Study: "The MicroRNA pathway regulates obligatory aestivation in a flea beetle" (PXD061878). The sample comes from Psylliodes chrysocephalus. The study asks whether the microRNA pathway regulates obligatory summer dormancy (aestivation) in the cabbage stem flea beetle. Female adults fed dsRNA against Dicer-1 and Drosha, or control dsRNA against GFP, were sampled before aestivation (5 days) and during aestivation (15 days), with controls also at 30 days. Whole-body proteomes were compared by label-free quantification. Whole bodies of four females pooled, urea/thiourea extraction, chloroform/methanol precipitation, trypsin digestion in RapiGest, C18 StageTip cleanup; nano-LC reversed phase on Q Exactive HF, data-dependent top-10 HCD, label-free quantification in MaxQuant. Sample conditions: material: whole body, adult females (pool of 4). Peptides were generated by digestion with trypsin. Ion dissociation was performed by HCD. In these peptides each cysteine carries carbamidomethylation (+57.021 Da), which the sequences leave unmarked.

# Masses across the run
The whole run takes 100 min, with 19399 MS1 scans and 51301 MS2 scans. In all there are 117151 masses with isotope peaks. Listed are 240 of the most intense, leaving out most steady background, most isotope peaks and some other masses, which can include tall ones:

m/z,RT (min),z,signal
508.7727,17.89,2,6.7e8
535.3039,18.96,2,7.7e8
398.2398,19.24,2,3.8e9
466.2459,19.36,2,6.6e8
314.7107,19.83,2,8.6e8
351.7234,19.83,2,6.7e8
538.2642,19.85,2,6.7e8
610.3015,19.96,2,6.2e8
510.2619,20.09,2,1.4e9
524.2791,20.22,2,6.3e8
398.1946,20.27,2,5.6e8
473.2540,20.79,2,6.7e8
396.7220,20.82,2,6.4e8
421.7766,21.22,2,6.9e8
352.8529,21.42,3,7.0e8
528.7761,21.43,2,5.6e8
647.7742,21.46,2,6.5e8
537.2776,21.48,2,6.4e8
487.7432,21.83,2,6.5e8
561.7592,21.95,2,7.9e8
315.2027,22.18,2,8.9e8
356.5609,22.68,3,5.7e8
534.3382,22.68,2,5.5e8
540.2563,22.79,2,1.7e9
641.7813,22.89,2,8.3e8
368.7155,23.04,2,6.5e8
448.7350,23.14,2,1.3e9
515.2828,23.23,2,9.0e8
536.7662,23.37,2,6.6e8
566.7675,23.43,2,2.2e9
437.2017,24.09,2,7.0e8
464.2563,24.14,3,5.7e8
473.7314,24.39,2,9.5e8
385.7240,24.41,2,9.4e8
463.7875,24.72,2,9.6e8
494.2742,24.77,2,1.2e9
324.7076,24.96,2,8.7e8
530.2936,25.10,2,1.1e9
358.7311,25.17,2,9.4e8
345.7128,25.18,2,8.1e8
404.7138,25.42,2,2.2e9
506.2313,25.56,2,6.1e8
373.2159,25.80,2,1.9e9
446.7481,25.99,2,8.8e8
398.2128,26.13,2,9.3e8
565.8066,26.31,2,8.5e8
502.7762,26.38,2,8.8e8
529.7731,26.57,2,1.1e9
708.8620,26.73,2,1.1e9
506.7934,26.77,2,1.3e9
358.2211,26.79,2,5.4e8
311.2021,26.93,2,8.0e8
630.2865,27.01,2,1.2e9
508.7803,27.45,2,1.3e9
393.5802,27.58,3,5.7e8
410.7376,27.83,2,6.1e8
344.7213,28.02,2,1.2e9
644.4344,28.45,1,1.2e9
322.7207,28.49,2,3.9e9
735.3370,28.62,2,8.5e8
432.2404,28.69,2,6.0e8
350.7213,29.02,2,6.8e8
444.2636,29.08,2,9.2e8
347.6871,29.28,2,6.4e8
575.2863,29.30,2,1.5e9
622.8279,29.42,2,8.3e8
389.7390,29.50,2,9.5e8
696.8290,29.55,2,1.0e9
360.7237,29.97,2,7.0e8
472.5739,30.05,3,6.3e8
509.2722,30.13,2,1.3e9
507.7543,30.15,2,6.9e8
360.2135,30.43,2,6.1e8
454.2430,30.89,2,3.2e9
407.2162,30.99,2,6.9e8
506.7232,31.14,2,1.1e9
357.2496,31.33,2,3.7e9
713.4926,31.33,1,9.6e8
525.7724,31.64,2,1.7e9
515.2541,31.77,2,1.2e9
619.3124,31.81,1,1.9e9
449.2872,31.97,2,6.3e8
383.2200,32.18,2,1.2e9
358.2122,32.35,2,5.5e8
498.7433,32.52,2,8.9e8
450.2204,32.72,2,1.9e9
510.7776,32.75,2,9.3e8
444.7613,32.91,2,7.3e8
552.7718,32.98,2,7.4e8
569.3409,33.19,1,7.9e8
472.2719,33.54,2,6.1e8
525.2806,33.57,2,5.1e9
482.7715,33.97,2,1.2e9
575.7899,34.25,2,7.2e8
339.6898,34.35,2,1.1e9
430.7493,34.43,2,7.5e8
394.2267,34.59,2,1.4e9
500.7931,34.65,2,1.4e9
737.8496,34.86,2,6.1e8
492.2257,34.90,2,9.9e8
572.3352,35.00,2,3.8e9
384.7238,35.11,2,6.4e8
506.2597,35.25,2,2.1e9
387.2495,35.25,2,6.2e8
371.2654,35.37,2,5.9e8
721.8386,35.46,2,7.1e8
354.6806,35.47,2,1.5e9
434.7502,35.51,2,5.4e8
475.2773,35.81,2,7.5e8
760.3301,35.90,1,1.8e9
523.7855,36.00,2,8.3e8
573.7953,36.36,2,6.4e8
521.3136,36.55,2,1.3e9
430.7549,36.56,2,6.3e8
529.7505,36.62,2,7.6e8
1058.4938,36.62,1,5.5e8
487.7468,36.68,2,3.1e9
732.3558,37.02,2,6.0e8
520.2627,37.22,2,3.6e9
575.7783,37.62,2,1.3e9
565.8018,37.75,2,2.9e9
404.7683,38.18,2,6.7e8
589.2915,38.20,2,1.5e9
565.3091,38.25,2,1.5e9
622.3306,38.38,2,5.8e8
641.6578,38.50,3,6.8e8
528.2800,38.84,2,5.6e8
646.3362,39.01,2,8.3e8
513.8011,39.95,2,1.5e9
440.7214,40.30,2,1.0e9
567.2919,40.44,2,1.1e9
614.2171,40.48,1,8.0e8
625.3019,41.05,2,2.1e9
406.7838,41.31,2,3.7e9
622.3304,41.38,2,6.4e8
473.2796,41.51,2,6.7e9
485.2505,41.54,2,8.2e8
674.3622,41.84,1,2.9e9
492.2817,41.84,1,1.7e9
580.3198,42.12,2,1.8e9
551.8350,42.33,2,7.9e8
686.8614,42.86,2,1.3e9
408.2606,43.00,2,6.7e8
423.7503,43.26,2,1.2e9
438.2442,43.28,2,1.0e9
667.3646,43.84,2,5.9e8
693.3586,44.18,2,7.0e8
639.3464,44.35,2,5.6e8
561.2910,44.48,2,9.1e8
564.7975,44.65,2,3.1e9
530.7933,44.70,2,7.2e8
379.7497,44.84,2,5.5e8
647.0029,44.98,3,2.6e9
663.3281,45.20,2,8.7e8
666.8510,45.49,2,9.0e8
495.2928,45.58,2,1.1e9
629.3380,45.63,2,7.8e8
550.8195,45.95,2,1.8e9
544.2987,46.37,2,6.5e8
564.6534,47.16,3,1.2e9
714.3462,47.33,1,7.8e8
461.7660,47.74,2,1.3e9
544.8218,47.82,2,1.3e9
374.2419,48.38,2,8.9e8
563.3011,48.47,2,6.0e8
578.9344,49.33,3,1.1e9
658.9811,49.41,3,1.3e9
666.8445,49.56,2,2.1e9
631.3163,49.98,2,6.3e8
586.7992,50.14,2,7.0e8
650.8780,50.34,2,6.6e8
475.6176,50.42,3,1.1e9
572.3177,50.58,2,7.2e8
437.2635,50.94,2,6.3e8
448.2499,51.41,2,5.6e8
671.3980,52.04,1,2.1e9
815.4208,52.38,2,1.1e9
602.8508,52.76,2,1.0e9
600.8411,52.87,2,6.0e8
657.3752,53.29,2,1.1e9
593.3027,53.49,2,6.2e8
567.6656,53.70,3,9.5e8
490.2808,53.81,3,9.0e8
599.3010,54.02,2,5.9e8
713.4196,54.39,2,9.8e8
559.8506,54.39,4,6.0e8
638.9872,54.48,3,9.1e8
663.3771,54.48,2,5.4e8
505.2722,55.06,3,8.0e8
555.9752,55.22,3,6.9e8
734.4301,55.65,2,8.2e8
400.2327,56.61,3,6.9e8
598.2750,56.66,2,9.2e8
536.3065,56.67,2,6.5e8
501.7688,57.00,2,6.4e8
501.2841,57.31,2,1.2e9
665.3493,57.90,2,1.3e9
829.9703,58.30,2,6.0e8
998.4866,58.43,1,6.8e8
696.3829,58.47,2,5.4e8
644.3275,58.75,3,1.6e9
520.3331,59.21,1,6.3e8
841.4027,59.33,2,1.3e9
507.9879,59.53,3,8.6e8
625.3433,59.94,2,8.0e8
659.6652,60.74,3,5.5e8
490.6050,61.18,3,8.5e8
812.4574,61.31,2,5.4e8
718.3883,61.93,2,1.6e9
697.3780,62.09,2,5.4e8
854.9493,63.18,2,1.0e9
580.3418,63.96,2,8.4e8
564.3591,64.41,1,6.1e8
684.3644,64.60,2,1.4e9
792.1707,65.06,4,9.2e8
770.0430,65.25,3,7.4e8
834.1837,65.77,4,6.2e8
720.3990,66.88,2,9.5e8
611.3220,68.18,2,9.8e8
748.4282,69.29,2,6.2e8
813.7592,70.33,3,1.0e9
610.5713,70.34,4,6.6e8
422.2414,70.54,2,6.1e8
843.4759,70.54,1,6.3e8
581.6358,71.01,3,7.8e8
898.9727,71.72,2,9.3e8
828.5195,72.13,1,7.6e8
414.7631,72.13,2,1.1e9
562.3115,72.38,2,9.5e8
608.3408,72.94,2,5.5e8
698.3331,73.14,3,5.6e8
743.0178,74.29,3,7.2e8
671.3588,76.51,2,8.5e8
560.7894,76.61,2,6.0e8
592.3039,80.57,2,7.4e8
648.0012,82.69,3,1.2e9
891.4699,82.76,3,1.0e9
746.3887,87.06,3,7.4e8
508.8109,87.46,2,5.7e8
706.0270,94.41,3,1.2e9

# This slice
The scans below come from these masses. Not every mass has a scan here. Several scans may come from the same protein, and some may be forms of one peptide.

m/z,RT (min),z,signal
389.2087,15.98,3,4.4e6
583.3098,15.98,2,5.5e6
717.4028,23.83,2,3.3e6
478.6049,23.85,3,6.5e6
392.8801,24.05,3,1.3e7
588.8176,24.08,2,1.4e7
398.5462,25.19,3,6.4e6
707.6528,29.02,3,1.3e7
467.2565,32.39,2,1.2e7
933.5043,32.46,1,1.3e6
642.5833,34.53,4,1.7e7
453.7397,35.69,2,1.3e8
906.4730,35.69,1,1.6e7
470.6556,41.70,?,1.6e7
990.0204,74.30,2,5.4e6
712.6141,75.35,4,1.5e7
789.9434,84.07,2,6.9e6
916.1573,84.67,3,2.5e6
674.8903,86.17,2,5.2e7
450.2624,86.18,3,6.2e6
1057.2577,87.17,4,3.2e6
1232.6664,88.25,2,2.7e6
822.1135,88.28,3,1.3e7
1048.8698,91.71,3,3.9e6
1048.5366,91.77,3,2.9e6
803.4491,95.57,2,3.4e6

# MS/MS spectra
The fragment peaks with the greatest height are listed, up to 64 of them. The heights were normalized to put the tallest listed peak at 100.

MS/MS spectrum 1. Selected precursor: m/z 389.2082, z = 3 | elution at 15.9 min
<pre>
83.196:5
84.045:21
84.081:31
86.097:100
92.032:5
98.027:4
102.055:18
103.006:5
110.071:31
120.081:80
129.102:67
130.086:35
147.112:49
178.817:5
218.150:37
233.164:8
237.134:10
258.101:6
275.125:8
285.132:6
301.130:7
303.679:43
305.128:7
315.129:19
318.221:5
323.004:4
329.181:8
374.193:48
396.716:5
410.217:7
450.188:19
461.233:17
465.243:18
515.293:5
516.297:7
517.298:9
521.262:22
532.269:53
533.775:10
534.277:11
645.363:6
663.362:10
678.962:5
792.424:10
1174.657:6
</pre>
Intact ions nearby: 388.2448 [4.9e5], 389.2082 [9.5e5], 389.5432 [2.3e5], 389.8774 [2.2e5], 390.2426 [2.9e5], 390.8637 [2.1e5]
Ion assignments:
147.11	y(1) +K
218.15	y(2) +A
461.23	y(4) +NE
532.27	y(5) +A
645.36	y(6) +L
792.42	y(7) +F
396.72	y(7)^2+
465.24	y(8)^2+ +H
533.78	y(9)^2+ +H
237.13	b(2) +VH
374.19	b(3) +H
521.26	b(4) +F
410.22	b(7)^2+ +LAN
129.10	y(1)-H2O
130.09	y(1)-NH3
329.18	y(3)-H2O
275.13	int HH
285.13	int HF
315.13	int ANE
84.05	immonium E-H2O
84.08	immonium K-NH3
86.10	immonium L/I
102.06	immonium E
110.07	immonium H
120.08	immonium F
534.28	y(9)^2+ M+1
ID: VHHFLANEAK
Estimated confidence: almost certain
Other candidates: none found
Source protein: 6-phosphogluconate dehydrogenase, decarboxylating (PSYICH_LOCUS13550, A0A9P0D8A9)

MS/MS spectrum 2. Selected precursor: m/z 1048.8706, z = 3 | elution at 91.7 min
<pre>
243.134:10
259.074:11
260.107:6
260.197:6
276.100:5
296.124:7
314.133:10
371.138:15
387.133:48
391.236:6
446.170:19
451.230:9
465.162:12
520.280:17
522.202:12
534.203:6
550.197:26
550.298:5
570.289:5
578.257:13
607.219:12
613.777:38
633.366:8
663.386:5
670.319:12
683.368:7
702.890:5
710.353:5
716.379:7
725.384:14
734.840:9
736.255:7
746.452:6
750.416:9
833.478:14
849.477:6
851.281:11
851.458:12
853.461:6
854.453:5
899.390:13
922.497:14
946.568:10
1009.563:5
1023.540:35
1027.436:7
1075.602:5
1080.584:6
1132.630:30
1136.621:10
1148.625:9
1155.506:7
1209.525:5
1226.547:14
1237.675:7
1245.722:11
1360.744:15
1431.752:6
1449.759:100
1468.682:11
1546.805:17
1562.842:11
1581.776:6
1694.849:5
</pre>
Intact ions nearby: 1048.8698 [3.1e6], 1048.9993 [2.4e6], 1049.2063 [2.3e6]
Ion assignments:
451.23	y(3) +FER
550.30	y(4) +V
663.39	y(5) +L
750.42	y(6) +S
851.46	y(7) +T
922.50	y(8) +A
1023.54	y(9) +T
1136.62	y(10) +L
1237.68	y(11) +T
1449.76	y(13) +PD
725.38	y(13)^2+
1562.84	y(14) +L
260.11	b(2) +VC
446.17	b(4) +GE
899.39	b(8)
1027.44	b(9) +Q
1155.51	b(10) +Q
1226.55	b(11) +A
1468.68	b(13) +LE
1581.78	b(14) +L
1694.85	b(15) +L
1431.75	y(13)-H2O
716.38	y(13)-H2O^2+
1209.53	b(11)-NH3
243.13	int LE
296.12	int PDT-H2O
314.13	int PDT
ID: VCGEPENIQQALELLPDTLTATSLVFER with an M+1 precursor
Estimated confidence: almost certain
Other candidates: none found
Source protein: Glycolipid transfer protein domain-containing protein (PSYICH_LOCUS5910, A0A9P0CS68)

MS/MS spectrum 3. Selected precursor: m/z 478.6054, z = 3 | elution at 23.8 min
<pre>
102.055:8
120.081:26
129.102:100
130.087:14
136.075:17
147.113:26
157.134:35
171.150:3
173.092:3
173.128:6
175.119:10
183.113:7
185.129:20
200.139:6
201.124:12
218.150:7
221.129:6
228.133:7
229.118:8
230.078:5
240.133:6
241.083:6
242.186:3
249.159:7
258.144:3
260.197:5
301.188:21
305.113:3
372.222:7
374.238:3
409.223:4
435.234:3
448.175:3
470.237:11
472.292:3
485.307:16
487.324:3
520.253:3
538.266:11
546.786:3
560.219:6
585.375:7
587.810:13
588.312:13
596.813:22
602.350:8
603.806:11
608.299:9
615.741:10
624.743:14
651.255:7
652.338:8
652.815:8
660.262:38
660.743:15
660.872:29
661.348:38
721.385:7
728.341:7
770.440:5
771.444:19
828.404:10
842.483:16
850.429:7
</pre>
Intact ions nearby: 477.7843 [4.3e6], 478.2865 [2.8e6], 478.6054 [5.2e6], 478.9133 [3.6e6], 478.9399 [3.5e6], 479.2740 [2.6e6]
Ion assignments:
147.11	y(1) +K
260.20	y(2) +L
374.24	y(3) +N
487.32	y(4) +I
602.35	y(5) +D
596.81	y(10)^2+
242.19	b(2) +IK
587.81	b(10)^2+
129.10	y(1)-H2O
130.09	y(1)-NH3
102.06	immonium E
120.08	immonium F
588.31	b(10)^2+ M+1
ID: IKEAFDKDINLK
Estimated confidence: almost certain
Other candidates: none found
Source protein: 6-phosphogluconate dehydrogenase, decarboxylating (PSYICH_LOCUS13550, A0A9P0D8A9)

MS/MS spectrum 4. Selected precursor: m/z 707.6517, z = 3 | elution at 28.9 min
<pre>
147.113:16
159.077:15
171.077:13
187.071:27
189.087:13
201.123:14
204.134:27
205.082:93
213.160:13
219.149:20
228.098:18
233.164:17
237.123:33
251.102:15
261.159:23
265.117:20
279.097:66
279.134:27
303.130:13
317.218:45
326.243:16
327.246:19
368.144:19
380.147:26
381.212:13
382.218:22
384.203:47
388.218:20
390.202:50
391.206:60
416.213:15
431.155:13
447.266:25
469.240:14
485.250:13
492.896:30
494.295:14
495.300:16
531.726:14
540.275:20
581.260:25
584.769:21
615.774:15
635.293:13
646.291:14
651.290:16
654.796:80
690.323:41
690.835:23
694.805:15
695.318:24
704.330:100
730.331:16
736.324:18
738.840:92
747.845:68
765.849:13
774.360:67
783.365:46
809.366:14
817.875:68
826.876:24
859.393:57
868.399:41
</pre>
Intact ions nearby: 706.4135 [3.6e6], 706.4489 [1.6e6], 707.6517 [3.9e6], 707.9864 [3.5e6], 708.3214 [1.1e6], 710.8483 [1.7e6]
Ion assignments:
205.08	y(2) +DA
368.14	y(3) +Y
384.20	b(3) +FVH
485.25	b(4) +T
654.80	b(12)^2+
704.33	b(13)^2+ +V
747.85	b(14)^2+ +S
783.37	b(15)^2+ +A
826.88	b(16)^2+ +S
187.07	y(2)-H2O
695.32	b(13)-H2O^2+
738.84	b(14)-H2O^2+
774.36	b(15)-H2O^2+
817.88	b(16)-H2O^2+
219.15	a(2)
159.08	int TG
171.08	int ST-H2O
189.09	int ST
237.12	int TY-CO
251.10	int YD-CO
265.12	int TY
279.10	int YD
380.15	int TYD
ID: FVHTNWTGHGGNVSASTYDA
Estimated confidence: highly likely
Other candidates: none found
Source protein: 6-phosphogluconate dehydrogenase, decarboxylating (PSYICH_LOCUS13550, A0A9P0D8A9)

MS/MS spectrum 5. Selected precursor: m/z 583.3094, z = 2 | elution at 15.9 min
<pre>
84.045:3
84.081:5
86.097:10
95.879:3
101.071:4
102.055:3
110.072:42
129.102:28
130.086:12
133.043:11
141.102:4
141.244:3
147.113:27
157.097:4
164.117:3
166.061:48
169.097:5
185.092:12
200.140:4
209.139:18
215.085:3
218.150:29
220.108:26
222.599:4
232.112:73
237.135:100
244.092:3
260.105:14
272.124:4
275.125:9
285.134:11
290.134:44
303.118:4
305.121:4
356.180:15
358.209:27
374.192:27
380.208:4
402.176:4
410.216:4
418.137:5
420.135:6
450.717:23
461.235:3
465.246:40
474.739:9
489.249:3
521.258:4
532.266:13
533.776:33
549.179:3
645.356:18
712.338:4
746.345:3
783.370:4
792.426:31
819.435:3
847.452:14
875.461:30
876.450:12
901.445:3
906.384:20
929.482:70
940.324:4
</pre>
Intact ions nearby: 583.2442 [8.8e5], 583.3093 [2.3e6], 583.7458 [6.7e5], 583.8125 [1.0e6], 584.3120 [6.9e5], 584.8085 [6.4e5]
Same neutral mass as scan 1, at another charge and at about the same time. The peaks in common include scan 1's y(1), y(2), y(4), y(5), y(6), y(7), y(8)^2+ and y(9)^2+.
Ion assignments:
147.11	y(1) +K
218.15	y(2) +A
461.24	y(4) +NE
532.27	y(5) +A
645.36	y(6) +L
792.43	y(7) +F
929.48	y(8) +H
465.25	y(8)^2+
533.78	y(9)^2+ +H
237.14	b(2) +VH
374.19	b(3) +H
521.26	b(4) +F
819.44	b(7) +LAN
410.22	b(7)^2+
474.74	b(8)^2+ +E
129.10	y(1)-H2O
130.09	y(1)-NH3
200.14	y(2)-H2O
356.18	b(3)-H2O
209.14	a(2)
244.09	int NE
275.13	int HH
285.13	int HF
84.05	immonium E-H2O
84.08	immonium K-NH3
86.10	immonium L/I
102.06	immonium E
110.07	immonium H
ID: VHHFLANEAK
Estimated confidence: almost certain
Other candidates: none found
Source protein: 6-phosphogluconate dehydrogenase, decarboxylating (PSYICH_LOCUS13550, A0A9P0D8A9)

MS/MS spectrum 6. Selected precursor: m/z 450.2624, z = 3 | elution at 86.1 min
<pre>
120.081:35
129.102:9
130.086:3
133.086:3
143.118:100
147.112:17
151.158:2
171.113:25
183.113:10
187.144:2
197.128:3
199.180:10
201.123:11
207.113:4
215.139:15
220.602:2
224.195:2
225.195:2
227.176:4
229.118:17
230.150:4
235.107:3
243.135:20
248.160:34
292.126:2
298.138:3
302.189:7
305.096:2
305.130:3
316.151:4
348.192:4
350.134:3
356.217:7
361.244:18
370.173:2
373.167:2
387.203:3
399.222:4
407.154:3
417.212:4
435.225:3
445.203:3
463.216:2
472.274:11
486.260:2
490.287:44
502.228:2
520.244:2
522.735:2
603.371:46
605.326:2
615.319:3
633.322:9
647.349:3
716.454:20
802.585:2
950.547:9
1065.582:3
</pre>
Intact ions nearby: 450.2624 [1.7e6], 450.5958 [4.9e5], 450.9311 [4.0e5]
Ion assignments:
147.11	y(1) +K
248.16	y(2) +T
361.24	y(3) +I
490.29	y(4) +E
603.37	y(5) +I
302.19	y(5)^2+
716.45	y(6) +L
950.55	y(8) +SF
1065.58	y(9) +D
171.11	b(2) +GI
399.22	b(4) +LD
486.26	b(5) +S
633.32	b(6) +F
129.10	y(1)-H2O
130.09	y(1)-NH3
230.15	y(2)-H2O
472.27	y(4)-H2O
615.32	b(6)-H2O
143.12	a(2)
605.33	a(6)
187.14	int IT-CO
197.13	int IT-H2O
199.18	int IL-CO
201.12	int LD-CO
207.11	int SF-CO
215.14	int IT
227.18	int IL
229.12	int LD
235.11	int SF
243.14	int IE
298.14	int LDS-H2O
316.15	int LDS
348.19	int SFL
350.13	int DSF
356.22	int LIE
463.22	int LDSF
120.08	immonium F
ID: GILDSFLIEITK
Estimated confidence: almost certain
Other candidates: none found
Source protein: 6-phosphogluconate dehydrogenase, decarboxylating (PSYICH_LOCUS13550, A0A9P0D8A9)

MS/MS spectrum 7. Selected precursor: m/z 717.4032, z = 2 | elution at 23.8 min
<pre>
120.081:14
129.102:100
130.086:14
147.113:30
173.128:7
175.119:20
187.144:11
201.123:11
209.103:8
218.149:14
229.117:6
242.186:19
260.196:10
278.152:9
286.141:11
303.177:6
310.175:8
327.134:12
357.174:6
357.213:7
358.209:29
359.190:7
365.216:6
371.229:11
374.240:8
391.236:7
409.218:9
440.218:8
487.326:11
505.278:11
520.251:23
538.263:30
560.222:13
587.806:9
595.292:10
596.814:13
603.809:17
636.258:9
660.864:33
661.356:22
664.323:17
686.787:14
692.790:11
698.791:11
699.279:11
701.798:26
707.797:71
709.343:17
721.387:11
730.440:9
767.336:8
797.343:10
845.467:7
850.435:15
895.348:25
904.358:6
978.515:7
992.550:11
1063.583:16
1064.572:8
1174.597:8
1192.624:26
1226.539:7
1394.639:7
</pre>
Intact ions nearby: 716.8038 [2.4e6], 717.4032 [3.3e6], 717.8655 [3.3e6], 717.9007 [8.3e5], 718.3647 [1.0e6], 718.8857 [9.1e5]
Same neutral mass as scan 3, at another charge and at about the same time. Recurring here: scan 3's b(2), b(10)^2+, y(1), y(2), y(3), y(4) and y(10)^2+.
Ion assignments:
147.11	y(1) +K
260.20	y(2) +L
374.24	y(3) +N
487.33	y(4) +I
730.44	y(6) +KD
845.47	y(7) +D
992.55	y(8) +F
1063.58	y(9) +A
1192.62	y(10) +E
596.81	y(10)^2+
660.86	y(11)^2+ +K
242.19	b(2) +IK
371.23	b(3) +E
1174.60	b(10)
587.81	b(10)^2+
129.10	y(1)-H2O
130.09	y(1)-NH3
357.21	y(3)-NH3
120.08	immonium F
ID: IKEAFDKDINLK
Estimated confidence: almost certain
Other candidates: none found
Source protein: 6-phosphogluconate dehydrogenase, decarboxylating (PSYICH_LOCUS13550, A0A9P0D8A9)

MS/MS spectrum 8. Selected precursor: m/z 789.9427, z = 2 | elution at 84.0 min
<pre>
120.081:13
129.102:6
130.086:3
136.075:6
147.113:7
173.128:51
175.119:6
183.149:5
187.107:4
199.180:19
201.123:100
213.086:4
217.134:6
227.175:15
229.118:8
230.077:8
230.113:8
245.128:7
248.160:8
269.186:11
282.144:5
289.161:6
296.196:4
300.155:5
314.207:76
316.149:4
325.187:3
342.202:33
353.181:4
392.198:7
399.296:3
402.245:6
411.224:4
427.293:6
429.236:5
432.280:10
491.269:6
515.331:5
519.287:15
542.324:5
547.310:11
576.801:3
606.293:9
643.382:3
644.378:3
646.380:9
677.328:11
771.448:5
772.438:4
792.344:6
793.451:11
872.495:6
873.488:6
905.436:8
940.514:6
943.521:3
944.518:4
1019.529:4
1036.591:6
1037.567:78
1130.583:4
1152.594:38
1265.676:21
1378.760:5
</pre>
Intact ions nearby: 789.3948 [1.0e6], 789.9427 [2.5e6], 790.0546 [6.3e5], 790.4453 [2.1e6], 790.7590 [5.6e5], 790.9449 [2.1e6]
Ion assignments:
147.11	y(1) +K
248.16	y(2) +T
432.28	y(4) +AI
547.31	y(5) +N[+0.9840]
646.38	y(6) +V
793.45	y(7) +F
940.51	y(8) +F
1037.57	y(9) +P
519.29	y(9)^2+
1152.59	y(10) +D
576.80	y(10)^2+
1265.68	y(11) +L
1378.76	y(12) +L
201.12	b(2) +SL
314.21	b(3) +L
427.29	b(4) +L
129.10	y(1)-H2O
130.09	y(1)-NH3
296.20	b(3)-H2O
1130.58	b(10)-NH3
173.13	a(2)
399.30	a(4)
199.18	int LL-CO
213.09	int DP
217.13	int PF-CO
227.18	int LL
229.12	int LD
245.13	int PF
300.16	int N[+0.9840]AI
342.20	int LLD
392.20	int PFF
491.27	int PFFV
606.29	int PFFVN[+0.9840]
677.33	int PFFVN[+0.9840]A
120.08	immonium F
ID: SLLLDPFFVN[+0.9840]AITK
Estimated confidence: almost certain
Other candidates: none found
Source protein: 6-phosphogluconate dehydrogenase, decarboxylating (PSYICH_LOCUS13550, A0A9P0D8A9)

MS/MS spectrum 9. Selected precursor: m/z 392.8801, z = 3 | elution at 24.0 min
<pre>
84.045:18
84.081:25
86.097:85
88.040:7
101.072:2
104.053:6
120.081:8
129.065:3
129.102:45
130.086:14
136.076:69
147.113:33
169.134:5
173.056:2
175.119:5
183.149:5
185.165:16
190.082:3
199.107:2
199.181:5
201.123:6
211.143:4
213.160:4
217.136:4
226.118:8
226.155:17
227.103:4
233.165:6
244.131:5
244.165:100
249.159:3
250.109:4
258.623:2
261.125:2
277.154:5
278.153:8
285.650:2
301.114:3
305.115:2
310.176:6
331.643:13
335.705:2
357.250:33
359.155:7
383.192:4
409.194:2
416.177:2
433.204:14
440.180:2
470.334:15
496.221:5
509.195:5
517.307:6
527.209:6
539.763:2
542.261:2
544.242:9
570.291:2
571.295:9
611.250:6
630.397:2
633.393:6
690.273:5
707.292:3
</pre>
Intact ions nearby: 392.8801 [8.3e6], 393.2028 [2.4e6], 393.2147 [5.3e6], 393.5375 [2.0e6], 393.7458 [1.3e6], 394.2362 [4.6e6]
Ion assignments:
147.11	y(1) +K
244.17	y(2) +P
357.25	y(3) +L
470.33	y(4) +L
633.39	y(5) +Y
244.13	b(2) +DK
359.16	b(3) +D
416.18	b(4) +G
544.24	b(5) +Q
707.29	b(6) +Y
129.10	y(1)-H2O
130.09	y(1)-NH3
226.16	y(2)-H2O
226.12	b(2)-H2O
227.10	b(2)-NH3
527.21	b(5)-NH3
690.27	b(6)-NH3
88.04	a(1)
173.06	int DG
183.15	int LP-CO
211.14	int LP
249.16	int YL-CO
277.15	int YL
301.11	int DGQ
84.05	immonium Q-NH3
84.08	immonium K-NH3
86.10	immonium L/I
101.07	immonium Q
136.08	immonium Y
ID: DKDGQYLLPK
Estimated confidence: almost certain
Other candidates: none found
Source protein: 6-phosphogluconate dehydrogenase, decarboxylating (PSYICH_LOCUS13550, A0A9P0D8A9)

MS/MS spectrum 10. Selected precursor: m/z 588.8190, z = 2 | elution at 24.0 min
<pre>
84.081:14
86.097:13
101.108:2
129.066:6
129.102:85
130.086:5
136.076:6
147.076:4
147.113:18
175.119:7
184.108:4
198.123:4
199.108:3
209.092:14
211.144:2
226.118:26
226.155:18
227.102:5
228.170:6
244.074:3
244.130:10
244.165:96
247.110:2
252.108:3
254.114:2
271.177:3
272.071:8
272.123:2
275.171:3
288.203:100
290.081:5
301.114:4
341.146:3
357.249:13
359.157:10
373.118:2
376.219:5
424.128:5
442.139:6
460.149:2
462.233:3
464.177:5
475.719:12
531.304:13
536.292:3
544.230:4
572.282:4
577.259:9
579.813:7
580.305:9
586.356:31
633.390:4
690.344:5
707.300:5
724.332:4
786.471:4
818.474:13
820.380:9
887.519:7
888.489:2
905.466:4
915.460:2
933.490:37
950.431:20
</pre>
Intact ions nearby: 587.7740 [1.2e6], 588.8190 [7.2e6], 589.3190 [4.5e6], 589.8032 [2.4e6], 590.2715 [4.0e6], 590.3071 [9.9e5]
The same neutral mass as scan 9, in a different charge state and at about the same time. Shared peaks include that scan's b(2), b(3), b(5), b(6), y(1), y(2), y(3) and y(5).
Ion assignments:
147.11	y(1) +K
244.17	y(2) +P
357.25	y(3) +L
633.39	y(5) +YL
818.47	y(7) +GQ
933.49	y(8) +D
531.30	y(9)^2+ +K
244.13	b(2) +DK
359.16	b(3) +D
544.23	b(5) +GQ
707.30	b(6) +Y
820.38	b(7) +L
129.10	y(1)-H2O
130.09	y(1)-NH3
226.16	y(2)-H2O
226.12	b(2)-H2O
227.10	b(2)-NH3
341.15	b(3)-H2O
915.46	b(8)-H2O
579.81	precursor-H2O^2+
580.31	precursor-NH3^2+
211.14	int LP
301.11	int DGQ
462.23	int GQYL
464.18	int DGQY
84.08	immonium K-NH3
86.10	immonium L/I
101.11	immonium K
136.08	immonium Y
ID: DKDGQYLLPK
Estimated confidence: almost certain
Other candidates: none found
Source protein: 6-phosphogluconate dehydrogenase, decarboxylating (PSYICH_LOCUS13550, A0A9P0D8A9)
Likely co-fragmented peptide: ECTSIPLTQK, 2+, precursor 588.80. Ions: y(2) 275.17, b(2) 290.08, y(3) 376.22, y(5) 586.36, y(7) 786.47, y(8) 887.52

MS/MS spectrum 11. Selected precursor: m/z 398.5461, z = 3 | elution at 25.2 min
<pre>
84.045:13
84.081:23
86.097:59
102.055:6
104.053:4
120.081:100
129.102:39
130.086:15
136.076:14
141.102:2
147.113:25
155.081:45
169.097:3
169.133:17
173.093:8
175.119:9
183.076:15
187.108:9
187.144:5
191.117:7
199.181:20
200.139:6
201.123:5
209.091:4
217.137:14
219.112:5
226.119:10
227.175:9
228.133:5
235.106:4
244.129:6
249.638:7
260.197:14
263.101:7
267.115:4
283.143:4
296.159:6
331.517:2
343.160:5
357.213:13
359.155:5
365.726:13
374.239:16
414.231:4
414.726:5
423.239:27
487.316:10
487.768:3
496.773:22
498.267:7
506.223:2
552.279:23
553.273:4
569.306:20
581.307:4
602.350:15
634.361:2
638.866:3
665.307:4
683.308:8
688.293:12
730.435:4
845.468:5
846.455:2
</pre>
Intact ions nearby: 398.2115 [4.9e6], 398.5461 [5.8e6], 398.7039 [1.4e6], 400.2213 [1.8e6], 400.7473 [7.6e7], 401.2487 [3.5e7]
Ion assignments:
147.11	y(1) +K
260.20	y(2) +L
374.24	y(3) +N
602.35	y(5) +DI
365.73	y(6)^2+ +K
845.47	y(7) +D
423.24	y(7)^2+
496.77	y(8)^2+ +F
331.52	y(8)^3+
129.10	y(1)-H2O
130.09	y(1)-NH3
357.21	y(3)-NH3
414.23	y(7)-H2O^2+
414.73	y(7)-NH3^2+
487.77	y(8)-H2O^2+
183.08	b(2)-H2O
688.29	b(6)-H2O
102.06	a(1)
173.09	a(2)
191.12	int AF-CO
200.14	int IN-CO
219.11	int AF
228.13	int IN
235.11	int FD-CO
244.13	int DK
263.10	int FD
343.16	int DIN
359.16	int DKD
506.22	int FDKD
84.05	immonium E-H2O
84.08	immonium K-NH3
86.10	immonium L/I
120.08	immonium F
ID: EAFDKDINLK with an M+1 precursor
Estimated confidence: almost certain
Other candidates: none found
Source protein: 6-phosphogluconate dehydrogenase, decarboxylating (PSYICH_LOCUS13550, A0A9P0D8A9)

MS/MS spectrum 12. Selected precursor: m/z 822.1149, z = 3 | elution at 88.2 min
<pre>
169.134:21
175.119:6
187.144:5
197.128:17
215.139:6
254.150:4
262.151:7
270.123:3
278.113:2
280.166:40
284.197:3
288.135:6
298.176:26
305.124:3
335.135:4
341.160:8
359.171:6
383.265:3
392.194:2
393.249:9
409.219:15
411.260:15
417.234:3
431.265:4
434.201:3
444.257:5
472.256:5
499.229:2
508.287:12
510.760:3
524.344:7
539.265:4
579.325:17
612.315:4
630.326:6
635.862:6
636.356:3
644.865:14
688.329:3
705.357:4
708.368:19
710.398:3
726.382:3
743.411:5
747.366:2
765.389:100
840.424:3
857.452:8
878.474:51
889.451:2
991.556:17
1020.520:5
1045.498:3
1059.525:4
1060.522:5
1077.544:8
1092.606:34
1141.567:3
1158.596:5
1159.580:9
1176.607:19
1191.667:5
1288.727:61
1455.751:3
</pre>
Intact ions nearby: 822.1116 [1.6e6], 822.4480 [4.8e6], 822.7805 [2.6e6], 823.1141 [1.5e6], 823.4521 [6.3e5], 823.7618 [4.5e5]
Ion assignments:
175.12	y(1) +R
262.15	y(2) +S
409.22	y(3) +F
508.29	y(4) +V
579.33	y(5) +A
708.37	y(6) +E
765.39	y(7) +G
878.47	y(8) +I
991.56	y(9) +L
1092.61	y(10) +T
1191.67	y(11) +V
1288.73	y(12) +P
644.87	y(12)^2+
288.14	b(2) +WT
359.17	b(3) +A
472.26	b(4) +I
630.33	b(6) +SA
743.41	b(7) +L
857.45	b(8) +N
1020.52	b(9) +Y
1077.54	b(10) +G
1176.61	b(11) +V
392.19	y(3)-NH3
635.86	y(12)-H2O^2+
636.36	y(12)-NH3^2+
270.12	b(2)-H2O
341.16	b(3)-H2O
612.32	b(6)-H2O
840.42	b(8)-NH3
1059.53	b(10)-H2O
1158.60	b(11)-H2O
1159.58	b(11)-NH3
1455.75	b(14)-H2O
444.26	a(4)
169.13	int VP-CO
187.14	int TL-CO
197.13	int VP
215.14	int TL
254.15	int GVP
278.11	int NY
280.17	int PVT-H2O
284.20	int LIG
298.18	int PVT
335.14	int NYG
411.26	int PVTL
434.20	int NYGV
524.34	int PVTLI
ID: WTAISALNYGVPVTLIGEAVFSR
Estimated confidence: almost certain
Other candidates: none found
Source protein: 6-phosphogluconate dehydrogenase, decarboxylating (PSYICH_LOCUS13550, A0A9P0D8A9)

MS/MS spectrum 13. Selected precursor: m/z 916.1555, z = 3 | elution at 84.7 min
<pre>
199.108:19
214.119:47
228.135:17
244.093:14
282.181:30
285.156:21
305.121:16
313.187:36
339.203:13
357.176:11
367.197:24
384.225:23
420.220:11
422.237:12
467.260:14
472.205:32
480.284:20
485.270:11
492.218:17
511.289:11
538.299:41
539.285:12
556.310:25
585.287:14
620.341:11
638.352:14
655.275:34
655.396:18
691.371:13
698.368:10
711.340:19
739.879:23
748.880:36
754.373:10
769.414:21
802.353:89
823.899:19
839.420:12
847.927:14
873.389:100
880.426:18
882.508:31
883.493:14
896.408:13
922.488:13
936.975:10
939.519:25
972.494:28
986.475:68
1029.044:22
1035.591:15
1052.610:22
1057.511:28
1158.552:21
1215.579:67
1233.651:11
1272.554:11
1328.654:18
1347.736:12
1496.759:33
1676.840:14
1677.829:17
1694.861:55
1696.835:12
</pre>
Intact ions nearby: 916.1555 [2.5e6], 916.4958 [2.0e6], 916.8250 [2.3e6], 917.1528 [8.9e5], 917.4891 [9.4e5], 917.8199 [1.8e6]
Ion assignments:
492.22	y(4)
655.28	y(5) +Y
802.35	y(6) +F
873.39	y(7) +A
986.48	y(8) +L
1057.51	y(9) +A
1158.55	y(10) +T
1215.58	y(11) +G
1328.65	y(12) +L
1496.76	y(14) +PA
748.88	y(14)^2+
1694.86	y(16) +PT
847.93	y(16)^2+
214.12	b(2) +NV
313.19	b(3) +V
384.23	b(4) +A
485.27	b(5) +T
556.31	b(6) +A
769.41	b(8) +VN
882.51	b(9) +L
939.52	b(10) +G
1052.61	b(11) +I
739.88	y(14)-H2O^2+
1676.84	y(16)-H2O
1677.83	y(16)-NH3
839.42	y(16)-NH3^2+
367.20	b(4)-NH3
467.26	b(5)-H2O
538.30	b(6)-H2O
539.29	b(6)-NH3
638.35	b(7)-NH3
922.49	b(10)-NH3
1035.59	b(11)-NH3
199.11	int PT
228.14	int NL
282.18	int PAL
285.16	int AVN
339.20	int PALG
480.28	int PTPAL
511.29	int PALGTA
ID: NVVATAVNLGIPTPALGTALAFYD[-18.0106]GYR
Estimated confidence: highly likely
Other candidates: none found
Source protein: 6-phosphogluconate dehydrogenase, decarboxylating (PSYICH_LOCUS13550, A0A9P0D8A9)

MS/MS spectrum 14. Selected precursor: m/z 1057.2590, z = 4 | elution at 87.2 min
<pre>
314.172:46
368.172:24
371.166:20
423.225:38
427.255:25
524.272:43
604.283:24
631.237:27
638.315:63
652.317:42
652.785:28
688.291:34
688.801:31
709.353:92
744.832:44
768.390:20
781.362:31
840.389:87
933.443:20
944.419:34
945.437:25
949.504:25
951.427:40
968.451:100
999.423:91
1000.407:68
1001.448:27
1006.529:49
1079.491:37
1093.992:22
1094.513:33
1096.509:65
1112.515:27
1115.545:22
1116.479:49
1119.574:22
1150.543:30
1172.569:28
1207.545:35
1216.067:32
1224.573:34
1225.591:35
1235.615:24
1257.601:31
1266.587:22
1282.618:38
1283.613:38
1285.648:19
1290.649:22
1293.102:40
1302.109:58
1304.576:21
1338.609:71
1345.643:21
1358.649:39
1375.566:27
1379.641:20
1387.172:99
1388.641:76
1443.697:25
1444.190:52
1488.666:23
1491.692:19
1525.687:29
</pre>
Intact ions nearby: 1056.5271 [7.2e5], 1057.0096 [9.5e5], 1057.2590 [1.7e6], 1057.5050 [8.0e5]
Ion assignments:
423.23	y(3) +FEK
524.27	y(4) +T
638.32	y(5) +N
709.35	y(6) +A
840.39	y(7) +M
968.45	y(8) +Q
1096.51	y(9) +Q
1224.57	y(10) +Q
1338.61	y(11) +N
1283.61	y(22)^2+
368.17	b(3) +MVH
652.32	b(6) +NGI
781.36	b(7) +E
944.42	b(8) +Y
1001.45	b(9) +G
1116.48	b(10) +D
1375.57	b(12) +MQ
688.29	b(12)^2+
1488.67	b(13) +L
744.83	b(13)^2+
1093.99	b(19)^2+
1150.54	b(20)^2+ +L
1216.07	b(21)^2+ +M
1266.59	b(22)^2+ +T
1302.11	b(23)^2+ +A
1358.65	b(24)^2+ +L
1387.17	b(25)^2+ +G
1443.70	b(26)^2+ +I
1172.57	b(31)^3+
951.43	y(8)-NH3
1079.49	y(9)-NH3
1207.55	y(10)-NH3
604.28	y(10)-NH3^2+
1491.69	y(13)-NH3
1257.60	b(22)-H2O^2+
1293.10	b(23)-H2O^2+
371.17	int NQQ
1444.19	b(26)^2+ M+1
ID: MVHNGIEYGDMQLIGEVYHLMTALGINQQQMANTFEK with an M+2 precursor
Estimated confidence: almost certain
Other candidates: none found
Source protein: 6-phosphogluconate dehydrogenase, decarboxylating (PSYICH_LOCUS13550, A0A9P0D8A9)

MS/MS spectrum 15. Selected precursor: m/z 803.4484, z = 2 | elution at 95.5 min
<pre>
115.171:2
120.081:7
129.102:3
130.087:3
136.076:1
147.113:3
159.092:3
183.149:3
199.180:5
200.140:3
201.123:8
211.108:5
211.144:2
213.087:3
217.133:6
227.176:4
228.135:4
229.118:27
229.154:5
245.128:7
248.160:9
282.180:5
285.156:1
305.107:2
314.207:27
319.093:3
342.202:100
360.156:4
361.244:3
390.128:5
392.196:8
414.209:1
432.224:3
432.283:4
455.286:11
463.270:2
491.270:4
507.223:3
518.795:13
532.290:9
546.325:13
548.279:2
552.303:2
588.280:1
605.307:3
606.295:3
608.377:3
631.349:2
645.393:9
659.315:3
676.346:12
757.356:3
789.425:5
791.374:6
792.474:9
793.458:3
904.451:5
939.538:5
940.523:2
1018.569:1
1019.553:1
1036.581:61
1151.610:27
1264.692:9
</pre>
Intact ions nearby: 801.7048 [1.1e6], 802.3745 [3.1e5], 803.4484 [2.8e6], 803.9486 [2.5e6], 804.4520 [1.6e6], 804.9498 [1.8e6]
Compared with scan 8, the neutral mass is about 27.01 Da heavier. Recurring here: that scan's y(1), y(2) and y(4).
Ion assignments:
147.11	y(1) +K
248.16	y(2) +T
361.24	y(3) +I
432.28	y(4) +A
546.33	y(5) +N
645.39	y(6) +V
939.54	y(8) +FF
1036.58	y(9) +P
518.80	y(9)^2+
1151.61	y(10) +D
1264.69	y(11) +L
229.12	b(2) +[+27.9949]-SL
342.20	b(3) +L
455.29	b(4) +L
129.10	y(1)-H2O
130.09	y(1)-NH3
1018.57	y(9)-H2O
1019.55	y(9)-NH3
211.11	b(2)-H2O
552.30	b(5)-H2O
201.12	a(2)
314.21	a(3)
199.18	int LL-CO
213.09	int DP
217.13	int PF-CO
227.18	int LL
245.13	int PF
285.16	int VNA
360.16	int DPF
392.20	int PFF
432.22	int FVNA
507.22	int DPFF
605.31	int PFFVN
676.35	int PFFVNA
120.08	immonium F
ID: [+27.9949]-SLLLDPFFVNAITK
Estimated confidence: more likely than not
Other candidates: S[+27.9949]LLLDPFFVNAITK, less likely
The peaks do not settle the modification site.
Source protein: 6-phosphogluconate dehydrogenase, decarboxylating (PSYICH_LOCUS13550, A0A9P0D8A9)

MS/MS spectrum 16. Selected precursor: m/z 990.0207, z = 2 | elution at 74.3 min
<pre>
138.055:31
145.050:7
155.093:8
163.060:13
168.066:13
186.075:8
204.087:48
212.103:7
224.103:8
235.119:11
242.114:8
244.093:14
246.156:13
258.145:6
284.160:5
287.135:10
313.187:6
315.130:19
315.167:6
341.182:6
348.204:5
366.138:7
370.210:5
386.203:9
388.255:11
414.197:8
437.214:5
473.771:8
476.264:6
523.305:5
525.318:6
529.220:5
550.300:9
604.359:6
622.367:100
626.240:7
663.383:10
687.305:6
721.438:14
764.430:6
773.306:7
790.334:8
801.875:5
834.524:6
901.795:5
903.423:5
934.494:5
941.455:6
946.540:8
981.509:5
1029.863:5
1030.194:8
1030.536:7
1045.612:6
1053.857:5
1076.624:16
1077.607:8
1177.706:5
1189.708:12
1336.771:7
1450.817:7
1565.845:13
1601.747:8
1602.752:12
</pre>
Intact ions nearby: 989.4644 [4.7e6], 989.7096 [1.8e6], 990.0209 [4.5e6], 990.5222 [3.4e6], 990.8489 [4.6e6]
Ion assignments:
388.26	y(3) +LQK
525.32	y(4) +H
622.37	y(5) +P
721.44	y(6) +V
834.52	y(7) +L
1076.62	y(9) +NQ
1189.71	y(10) +I
1336.77	y(11) +F
1450.82	y(12) +N
1565.85	y(13) +D
244.09	b(3) +AGD
315.13	b(4) +A
414.20	b(5) +V
529.22	b(6) +D
790.33	b(8) +NF
903.42	b(9) +I
258.15	y(2)-NH3
626.24	b(7)-NH3
773.31	b(8)-NH3
287.14	a(4)
386.20	a(5)
981.51	precursor-NH3^2+
235.12	int PH
348.20	int PHL
476.26	int PHLQ
ID: AGDAVDNFINQLVPHLQK
Estimated confidence: almost certain
Other candidates: none found
Source protein: 6-phosphogluconate dehydrogenase, decarboxylating (PSYICH_LOCUS13550, A0A9P0D8A9)

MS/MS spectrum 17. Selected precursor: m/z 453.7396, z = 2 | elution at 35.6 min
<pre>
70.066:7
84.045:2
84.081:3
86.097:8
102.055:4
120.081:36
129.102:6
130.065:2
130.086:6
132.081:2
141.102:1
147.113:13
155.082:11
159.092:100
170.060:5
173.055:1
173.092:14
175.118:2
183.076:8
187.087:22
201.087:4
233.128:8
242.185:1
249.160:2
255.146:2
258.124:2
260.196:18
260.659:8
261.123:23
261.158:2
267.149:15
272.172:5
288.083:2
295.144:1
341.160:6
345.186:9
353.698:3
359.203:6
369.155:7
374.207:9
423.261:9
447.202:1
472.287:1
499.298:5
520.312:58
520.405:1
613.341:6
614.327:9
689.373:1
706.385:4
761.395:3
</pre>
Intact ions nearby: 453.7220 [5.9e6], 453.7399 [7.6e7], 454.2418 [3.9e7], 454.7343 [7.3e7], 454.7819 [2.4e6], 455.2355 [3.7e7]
Ion assignments:
147.11	y(1) +K
260.20	y(2) +I
423.26	y(3) +Y
520.31	y(4) +P
260.66	y(4)^2+
706.39	y(5) +W
353.70	y(5)^2+
201.09	b(2) +EA
129.10	y(1)-H2O
130.09	y(1)-NH3
242.19	y(2)-H2O
345.19	y(5)-NH3^2+
183.08	b(2)-H2O
369.16	b(3)-H2O
102.06	a(1)
173.09	a(2)
233.13	int PY-CO
258.12	int AW
261.12	int PY
374.21	int PYI
447.20	int WPY
70.07	immonium P
84.05	immonium E-H2O
84.08	immonium K-NH3
86.10	immonium L/I
159.09	immonium W
ID: EAWPYIK
Estimated confidence: almost certain
Other candidates: none found
Source protein: 6-phosphogluconate dehydrogenase, decarboxylating (PSYICH_LOCUS13550, A0A9P0D8A9)

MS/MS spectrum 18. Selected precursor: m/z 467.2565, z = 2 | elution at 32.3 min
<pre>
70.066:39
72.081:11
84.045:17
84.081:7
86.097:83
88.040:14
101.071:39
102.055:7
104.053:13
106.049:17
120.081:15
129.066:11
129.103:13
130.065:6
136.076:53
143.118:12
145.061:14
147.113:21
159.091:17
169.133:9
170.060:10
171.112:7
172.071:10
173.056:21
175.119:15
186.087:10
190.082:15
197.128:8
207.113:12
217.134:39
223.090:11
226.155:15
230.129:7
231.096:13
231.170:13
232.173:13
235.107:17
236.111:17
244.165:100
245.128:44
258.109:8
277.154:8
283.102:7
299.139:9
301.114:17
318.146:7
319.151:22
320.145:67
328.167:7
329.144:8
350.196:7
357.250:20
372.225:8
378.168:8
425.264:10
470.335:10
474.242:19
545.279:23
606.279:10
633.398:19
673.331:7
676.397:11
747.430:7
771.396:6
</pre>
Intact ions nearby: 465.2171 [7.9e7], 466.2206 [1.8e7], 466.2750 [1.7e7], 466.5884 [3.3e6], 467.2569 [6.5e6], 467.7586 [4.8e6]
Against scan 9, the neutral mass is about 243.12 Da lighter. The peaks in common include scan 9's y(1), y(2), y(3), y(4) and y(5). Shifted by that mass: scan 9's b(4) to 173.06 (b(2) here), b(5) to 301.11 (b(3) here).
Ion assignments:
147.11	y(1) +K
244.17	y(2) +P
357.25	y(3) +L
470.34	y(4) +L
633.40	y(5) +Y
173.06	b(2) +DG
301.11	b(3) +Q
129.10	y(1)-H2O
226.16	y(2)-H2O
283.10	b(3)-H2O
88.04	a(1)
145.06	a(2)
70.07	immonium P
84.05	immonium Q-NH3
84.08	immonium K-NH3
86.10	immonium L/I
101.07	immonium Q
136.08	immonium Y
ID: DGQYLLPK
Estimated confidence: almost certain
Other candidates: none found
Source protein: 6-phosphogluconate dehydrogenase, decarboxylating (PSYICH_LOCUS13550, A0A9P0D8A9)

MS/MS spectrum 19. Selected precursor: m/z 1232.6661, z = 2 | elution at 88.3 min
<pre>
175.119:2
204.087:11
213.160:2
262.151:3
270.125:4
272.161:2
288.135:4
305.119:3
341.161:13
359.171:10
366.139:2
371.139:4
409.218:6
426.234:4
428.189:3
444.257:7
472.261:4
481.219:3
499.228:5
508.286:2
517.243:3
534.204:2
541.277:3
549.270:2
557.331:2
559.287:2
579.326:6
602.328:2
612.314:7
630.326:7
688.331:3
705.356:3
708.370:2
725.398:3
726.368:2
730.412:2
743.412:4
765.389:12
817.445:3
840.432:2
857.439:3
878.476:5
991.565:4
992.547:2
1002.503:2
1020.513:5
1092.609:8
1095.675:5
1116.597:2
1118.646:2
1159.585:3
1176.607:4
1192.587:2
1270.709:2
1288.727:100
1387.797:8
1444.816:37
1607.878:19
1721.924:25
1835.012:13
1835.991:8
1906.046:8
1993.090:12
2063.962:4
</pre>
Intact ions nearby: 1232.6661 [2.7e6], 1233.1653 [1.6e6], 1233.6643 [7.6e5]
Same neutral mass as scan 12, in a different charge state and at about the same time. Recurring here: that scan's y(4), y(5), y(6), y(7), y(8), y(9), y(10) and y(12).
Ion assignments:
175.12	y(1) +R
262.15	y(2) +S
409.22	y(3) +F
508.29	y(4) +V
579.33	y(5) +A
708.37	y(6) +E
765.39	y(7) +G
878.48	y(8) +I
991.57	y(9) +L
1092.61	y(10) +T
1288.73	y(12) +PV
1387.80	y(13) +V
1444.82	y(14) +G
1607.88	y(15) +Y
1721.92	y(16) +N
1835.01	y(17) +L
1906.05	y(18) +A
1993.09	y(19) +S
288.14	b(2) +WT
359.17	b(3) +A
472.26	b(4) +I
559.29	b(5) +S
630.33	b(6) +A
743.41	b(7) +L
1020.51	b(9) +NY
1176.61	b(11) +GV
1270.71	y(12)-H2O
270.13	b(2)-H2O
341.16	b(3)-H2O
541.28	b(5)-H2O
612.31	b(6)-H2O
725.40	b(7)-H2O
840.43	b(8)-NH3
1002.50	b(9)-H2O
1159.59	b(11)-NH3
602.33	a(6)
272.16	int AIS
ID: WTAISALNYGVPVTLIGEAVFSR
Estimated confidence: almost certain
Other candidates: none found
Source protein: 6-phosphogluconate dehydrogenase, decarboxylating (PSYICH_LOCUS13550, A0A9P0D8A9)

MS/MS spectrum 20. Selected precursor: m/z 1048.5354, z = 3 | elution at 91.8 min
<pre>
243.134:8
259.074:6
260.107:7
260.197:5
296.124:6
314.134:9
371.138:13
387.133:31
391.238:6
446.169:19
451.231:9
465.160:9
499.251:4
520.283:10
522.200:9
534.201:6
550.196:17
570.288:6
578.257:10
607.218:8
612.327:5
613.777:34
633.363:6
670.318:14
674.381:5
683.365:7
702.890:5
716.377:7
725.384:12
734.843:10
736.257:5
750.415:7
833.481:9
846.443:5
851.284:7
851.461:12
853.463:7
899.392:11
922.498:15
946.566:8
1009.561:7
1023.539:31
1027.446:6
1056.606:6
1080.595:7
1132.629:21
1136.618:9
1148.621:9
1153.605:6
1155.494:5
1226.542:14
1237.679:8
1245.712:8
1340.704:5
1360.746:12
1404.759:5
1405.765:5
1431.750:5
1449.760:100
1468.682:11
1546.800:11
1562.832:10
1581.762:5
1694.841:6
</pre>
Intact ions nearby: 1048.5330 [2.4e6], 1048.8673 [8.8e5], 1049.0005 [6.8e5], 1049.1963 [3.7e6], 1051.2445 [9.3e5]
Ion assignments:
451.23	y(3) +FER
750.42	y(6) +SLV
851.46	y(7) +T
922.50	y(8) +A
1023.54	y(9) +T
1136.62	y(10) +L
1237.68	y(11) +T
1449.76	y(13) +PD
725.38	y(13)^2+
1562.83	y(14) +L
260.11	b(2) +VC
446.17	b(4) +GE
899.39	b(8)
1027.45	b(9) +Q
1155.49	b(10) +Q
1226.54	b(11) +A
1468.68	b(13) +LE
1581.76	b(14) +L
1694.84	b(15) +L
1431.75	y(13)-H2O
716.38	y(13)-H2O^2+
1340.70	y(24)-H2O^2+
243.13	int LE
296.12	int PDT-H2O
314.13	int PDT
ID: VCGEPENIQQALELLPDTLTATSLVFER
Estimated confidence: almost certain
Other candidates: none found
Source protein: Glycolipid transfer protein domain-containing protein (PSYICH_LOCUS5910, A0A9P0CS68)

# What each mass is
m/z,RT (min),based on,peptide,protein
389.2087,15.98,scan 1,VHHFLANEAK,"6-phosphogluconate dehydrogenase, decarboxylating (A0A9P0D8A9)"
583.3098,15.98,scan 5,VHHFLANEAK,"6-phosphogluconate dehydrogenase, decarboxylating (A0A9P0D8A9)"
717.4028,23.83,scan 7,IKEAFDKDINLK,"6-phosphogluconate dehydrogenase, decarboxylating (A0A9P0D8A9)"
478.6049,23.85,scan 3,IKEAFDKDINLK,"6-phosphogluconate dehydrogenase, decarboxylating (A0A9P0D8A9)"
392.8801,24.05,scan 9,DKDGQYLLPK,"6-phosphogluconate dehydrogenase, decarboxylating (A0A9P0D8A9)"
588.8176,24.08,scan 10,DKDGQYLLPK,"6-phosphogluconate dehydrogenase, decarboxylating (A0A9P0D8A9)"
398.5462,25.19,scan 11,EAFDKDINLK with an M+1 precursor,"6-phosphogluconate dehydrogenase, decarboxylating (A0A9P0D8A9)"
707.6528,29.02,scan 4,FVHTNWTGHGGNVSASTYDA,"6-phosphogluconate dehydrogenase, decarboxylating (A0A9P0D8A9)"
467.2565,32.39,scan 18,DGQYLLPK,"6-phosphogluconate dehydrogenase, decarboxylating (A0A9P0D8A9)"
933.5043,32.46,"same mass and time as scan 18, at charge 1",DGQYLLPK,"6-phosphogluconate dehydrogenase, decarboxylating (A0A9P0D8A9)"
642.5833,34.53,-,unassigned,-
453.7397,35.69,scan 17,EAWPYIK,"6-phosphogluconate dehydrogenase, decarboxylating (A0A9P0D8A9)"
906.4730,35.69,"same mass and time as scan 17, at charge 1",EAWPYIK,"6-phosphogluconate dehydrogenase, decarboxylating (A0A9P0D8A9)"
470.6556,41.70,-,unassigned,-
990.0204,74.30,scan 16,AGDAVDNFINQLVPHLQK,"6-phosphogluconate dehydrogenase, decarboxylating (A0A9P0D8A9)"
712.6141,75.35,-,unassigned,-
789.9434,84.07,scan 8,SLLLDPFFVN[+0.9840]AITK,"6-phosphogluconate dehydrogenase, decarboxylating (A0A9P0D8A9)"
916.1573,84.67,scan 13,NVVATAVNLGIPTPALGTALAFYD[-18.0106]GYR,"6-phosphogluconate dehydrogenase, decarboxylating (A0A9P0D8A9)"
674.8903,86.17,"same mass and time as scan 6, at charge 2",GILDSFLIEITK,"6-phosphogluconate dehydrogenase, decarboxylating (A0A9P0D8A9)"
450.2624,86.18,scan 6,GILDSFLIEITK,"6-phosphogluconate dehydrogenase, decarboxylating (A0A9P0D8A9)"
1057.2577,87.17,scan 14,MVHNGIEYGDMQLIGEVYHLMTALGINQQQMANTFEK with an M+2 precursor,"6-phosphogluconate dehydrogenase, decarboxylating (A0A9P0D8A9)"
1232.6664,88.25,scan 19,WTAISALNYGVPVTLIGEAVFSR,"6-phosphogluconate dehydrogenase, decarboxylating (A0A9P0D8A9)"
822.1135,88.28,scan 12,WTAISALNYGVPVTLIGEAVFSR,"6-phosphogluconate dehydrogenase, decarboxylating (A0A9P0D8A9)"
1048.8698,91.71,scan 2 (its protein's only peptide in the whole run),VCGEPENIQQALELLPDTLTATSLVFER with an M+1 precursor,Glycolipid transfer protein domain-containing protein (A0A9P0CS68) (rests on one peptide)
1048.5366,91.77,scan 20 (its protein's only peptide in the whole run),VCGEPENIQQALELLPDTLTATSLVFER,Glycolipid transfer protein domain-containing protein (A0A9P0CS68) (rests on one peptide)
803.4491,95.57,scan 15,[+27.9949]-SLLLDPFFVNAITK (site uncertain),"6-phosphogluconate dehydrogenase, decarboxylating (A0A9P0D8A9)"

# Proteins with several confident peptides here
- Scans 1, 3, 4, 5, 6, 7, 8, 9, 10, 11, 12, 13, 14, 15, 16, 17, 18 and 19: 13 peptides of 6-phosphogluconate dehydrogenase, decarboxylating (PSYICH_LOCUS13550, A0A9P0D8A9). These scans cover residues 40-49, 78-95, 149-155, 185-221, 225-236, 243-252, 265-287, 374-399, 406-432 and 462-481 of its 481 residues.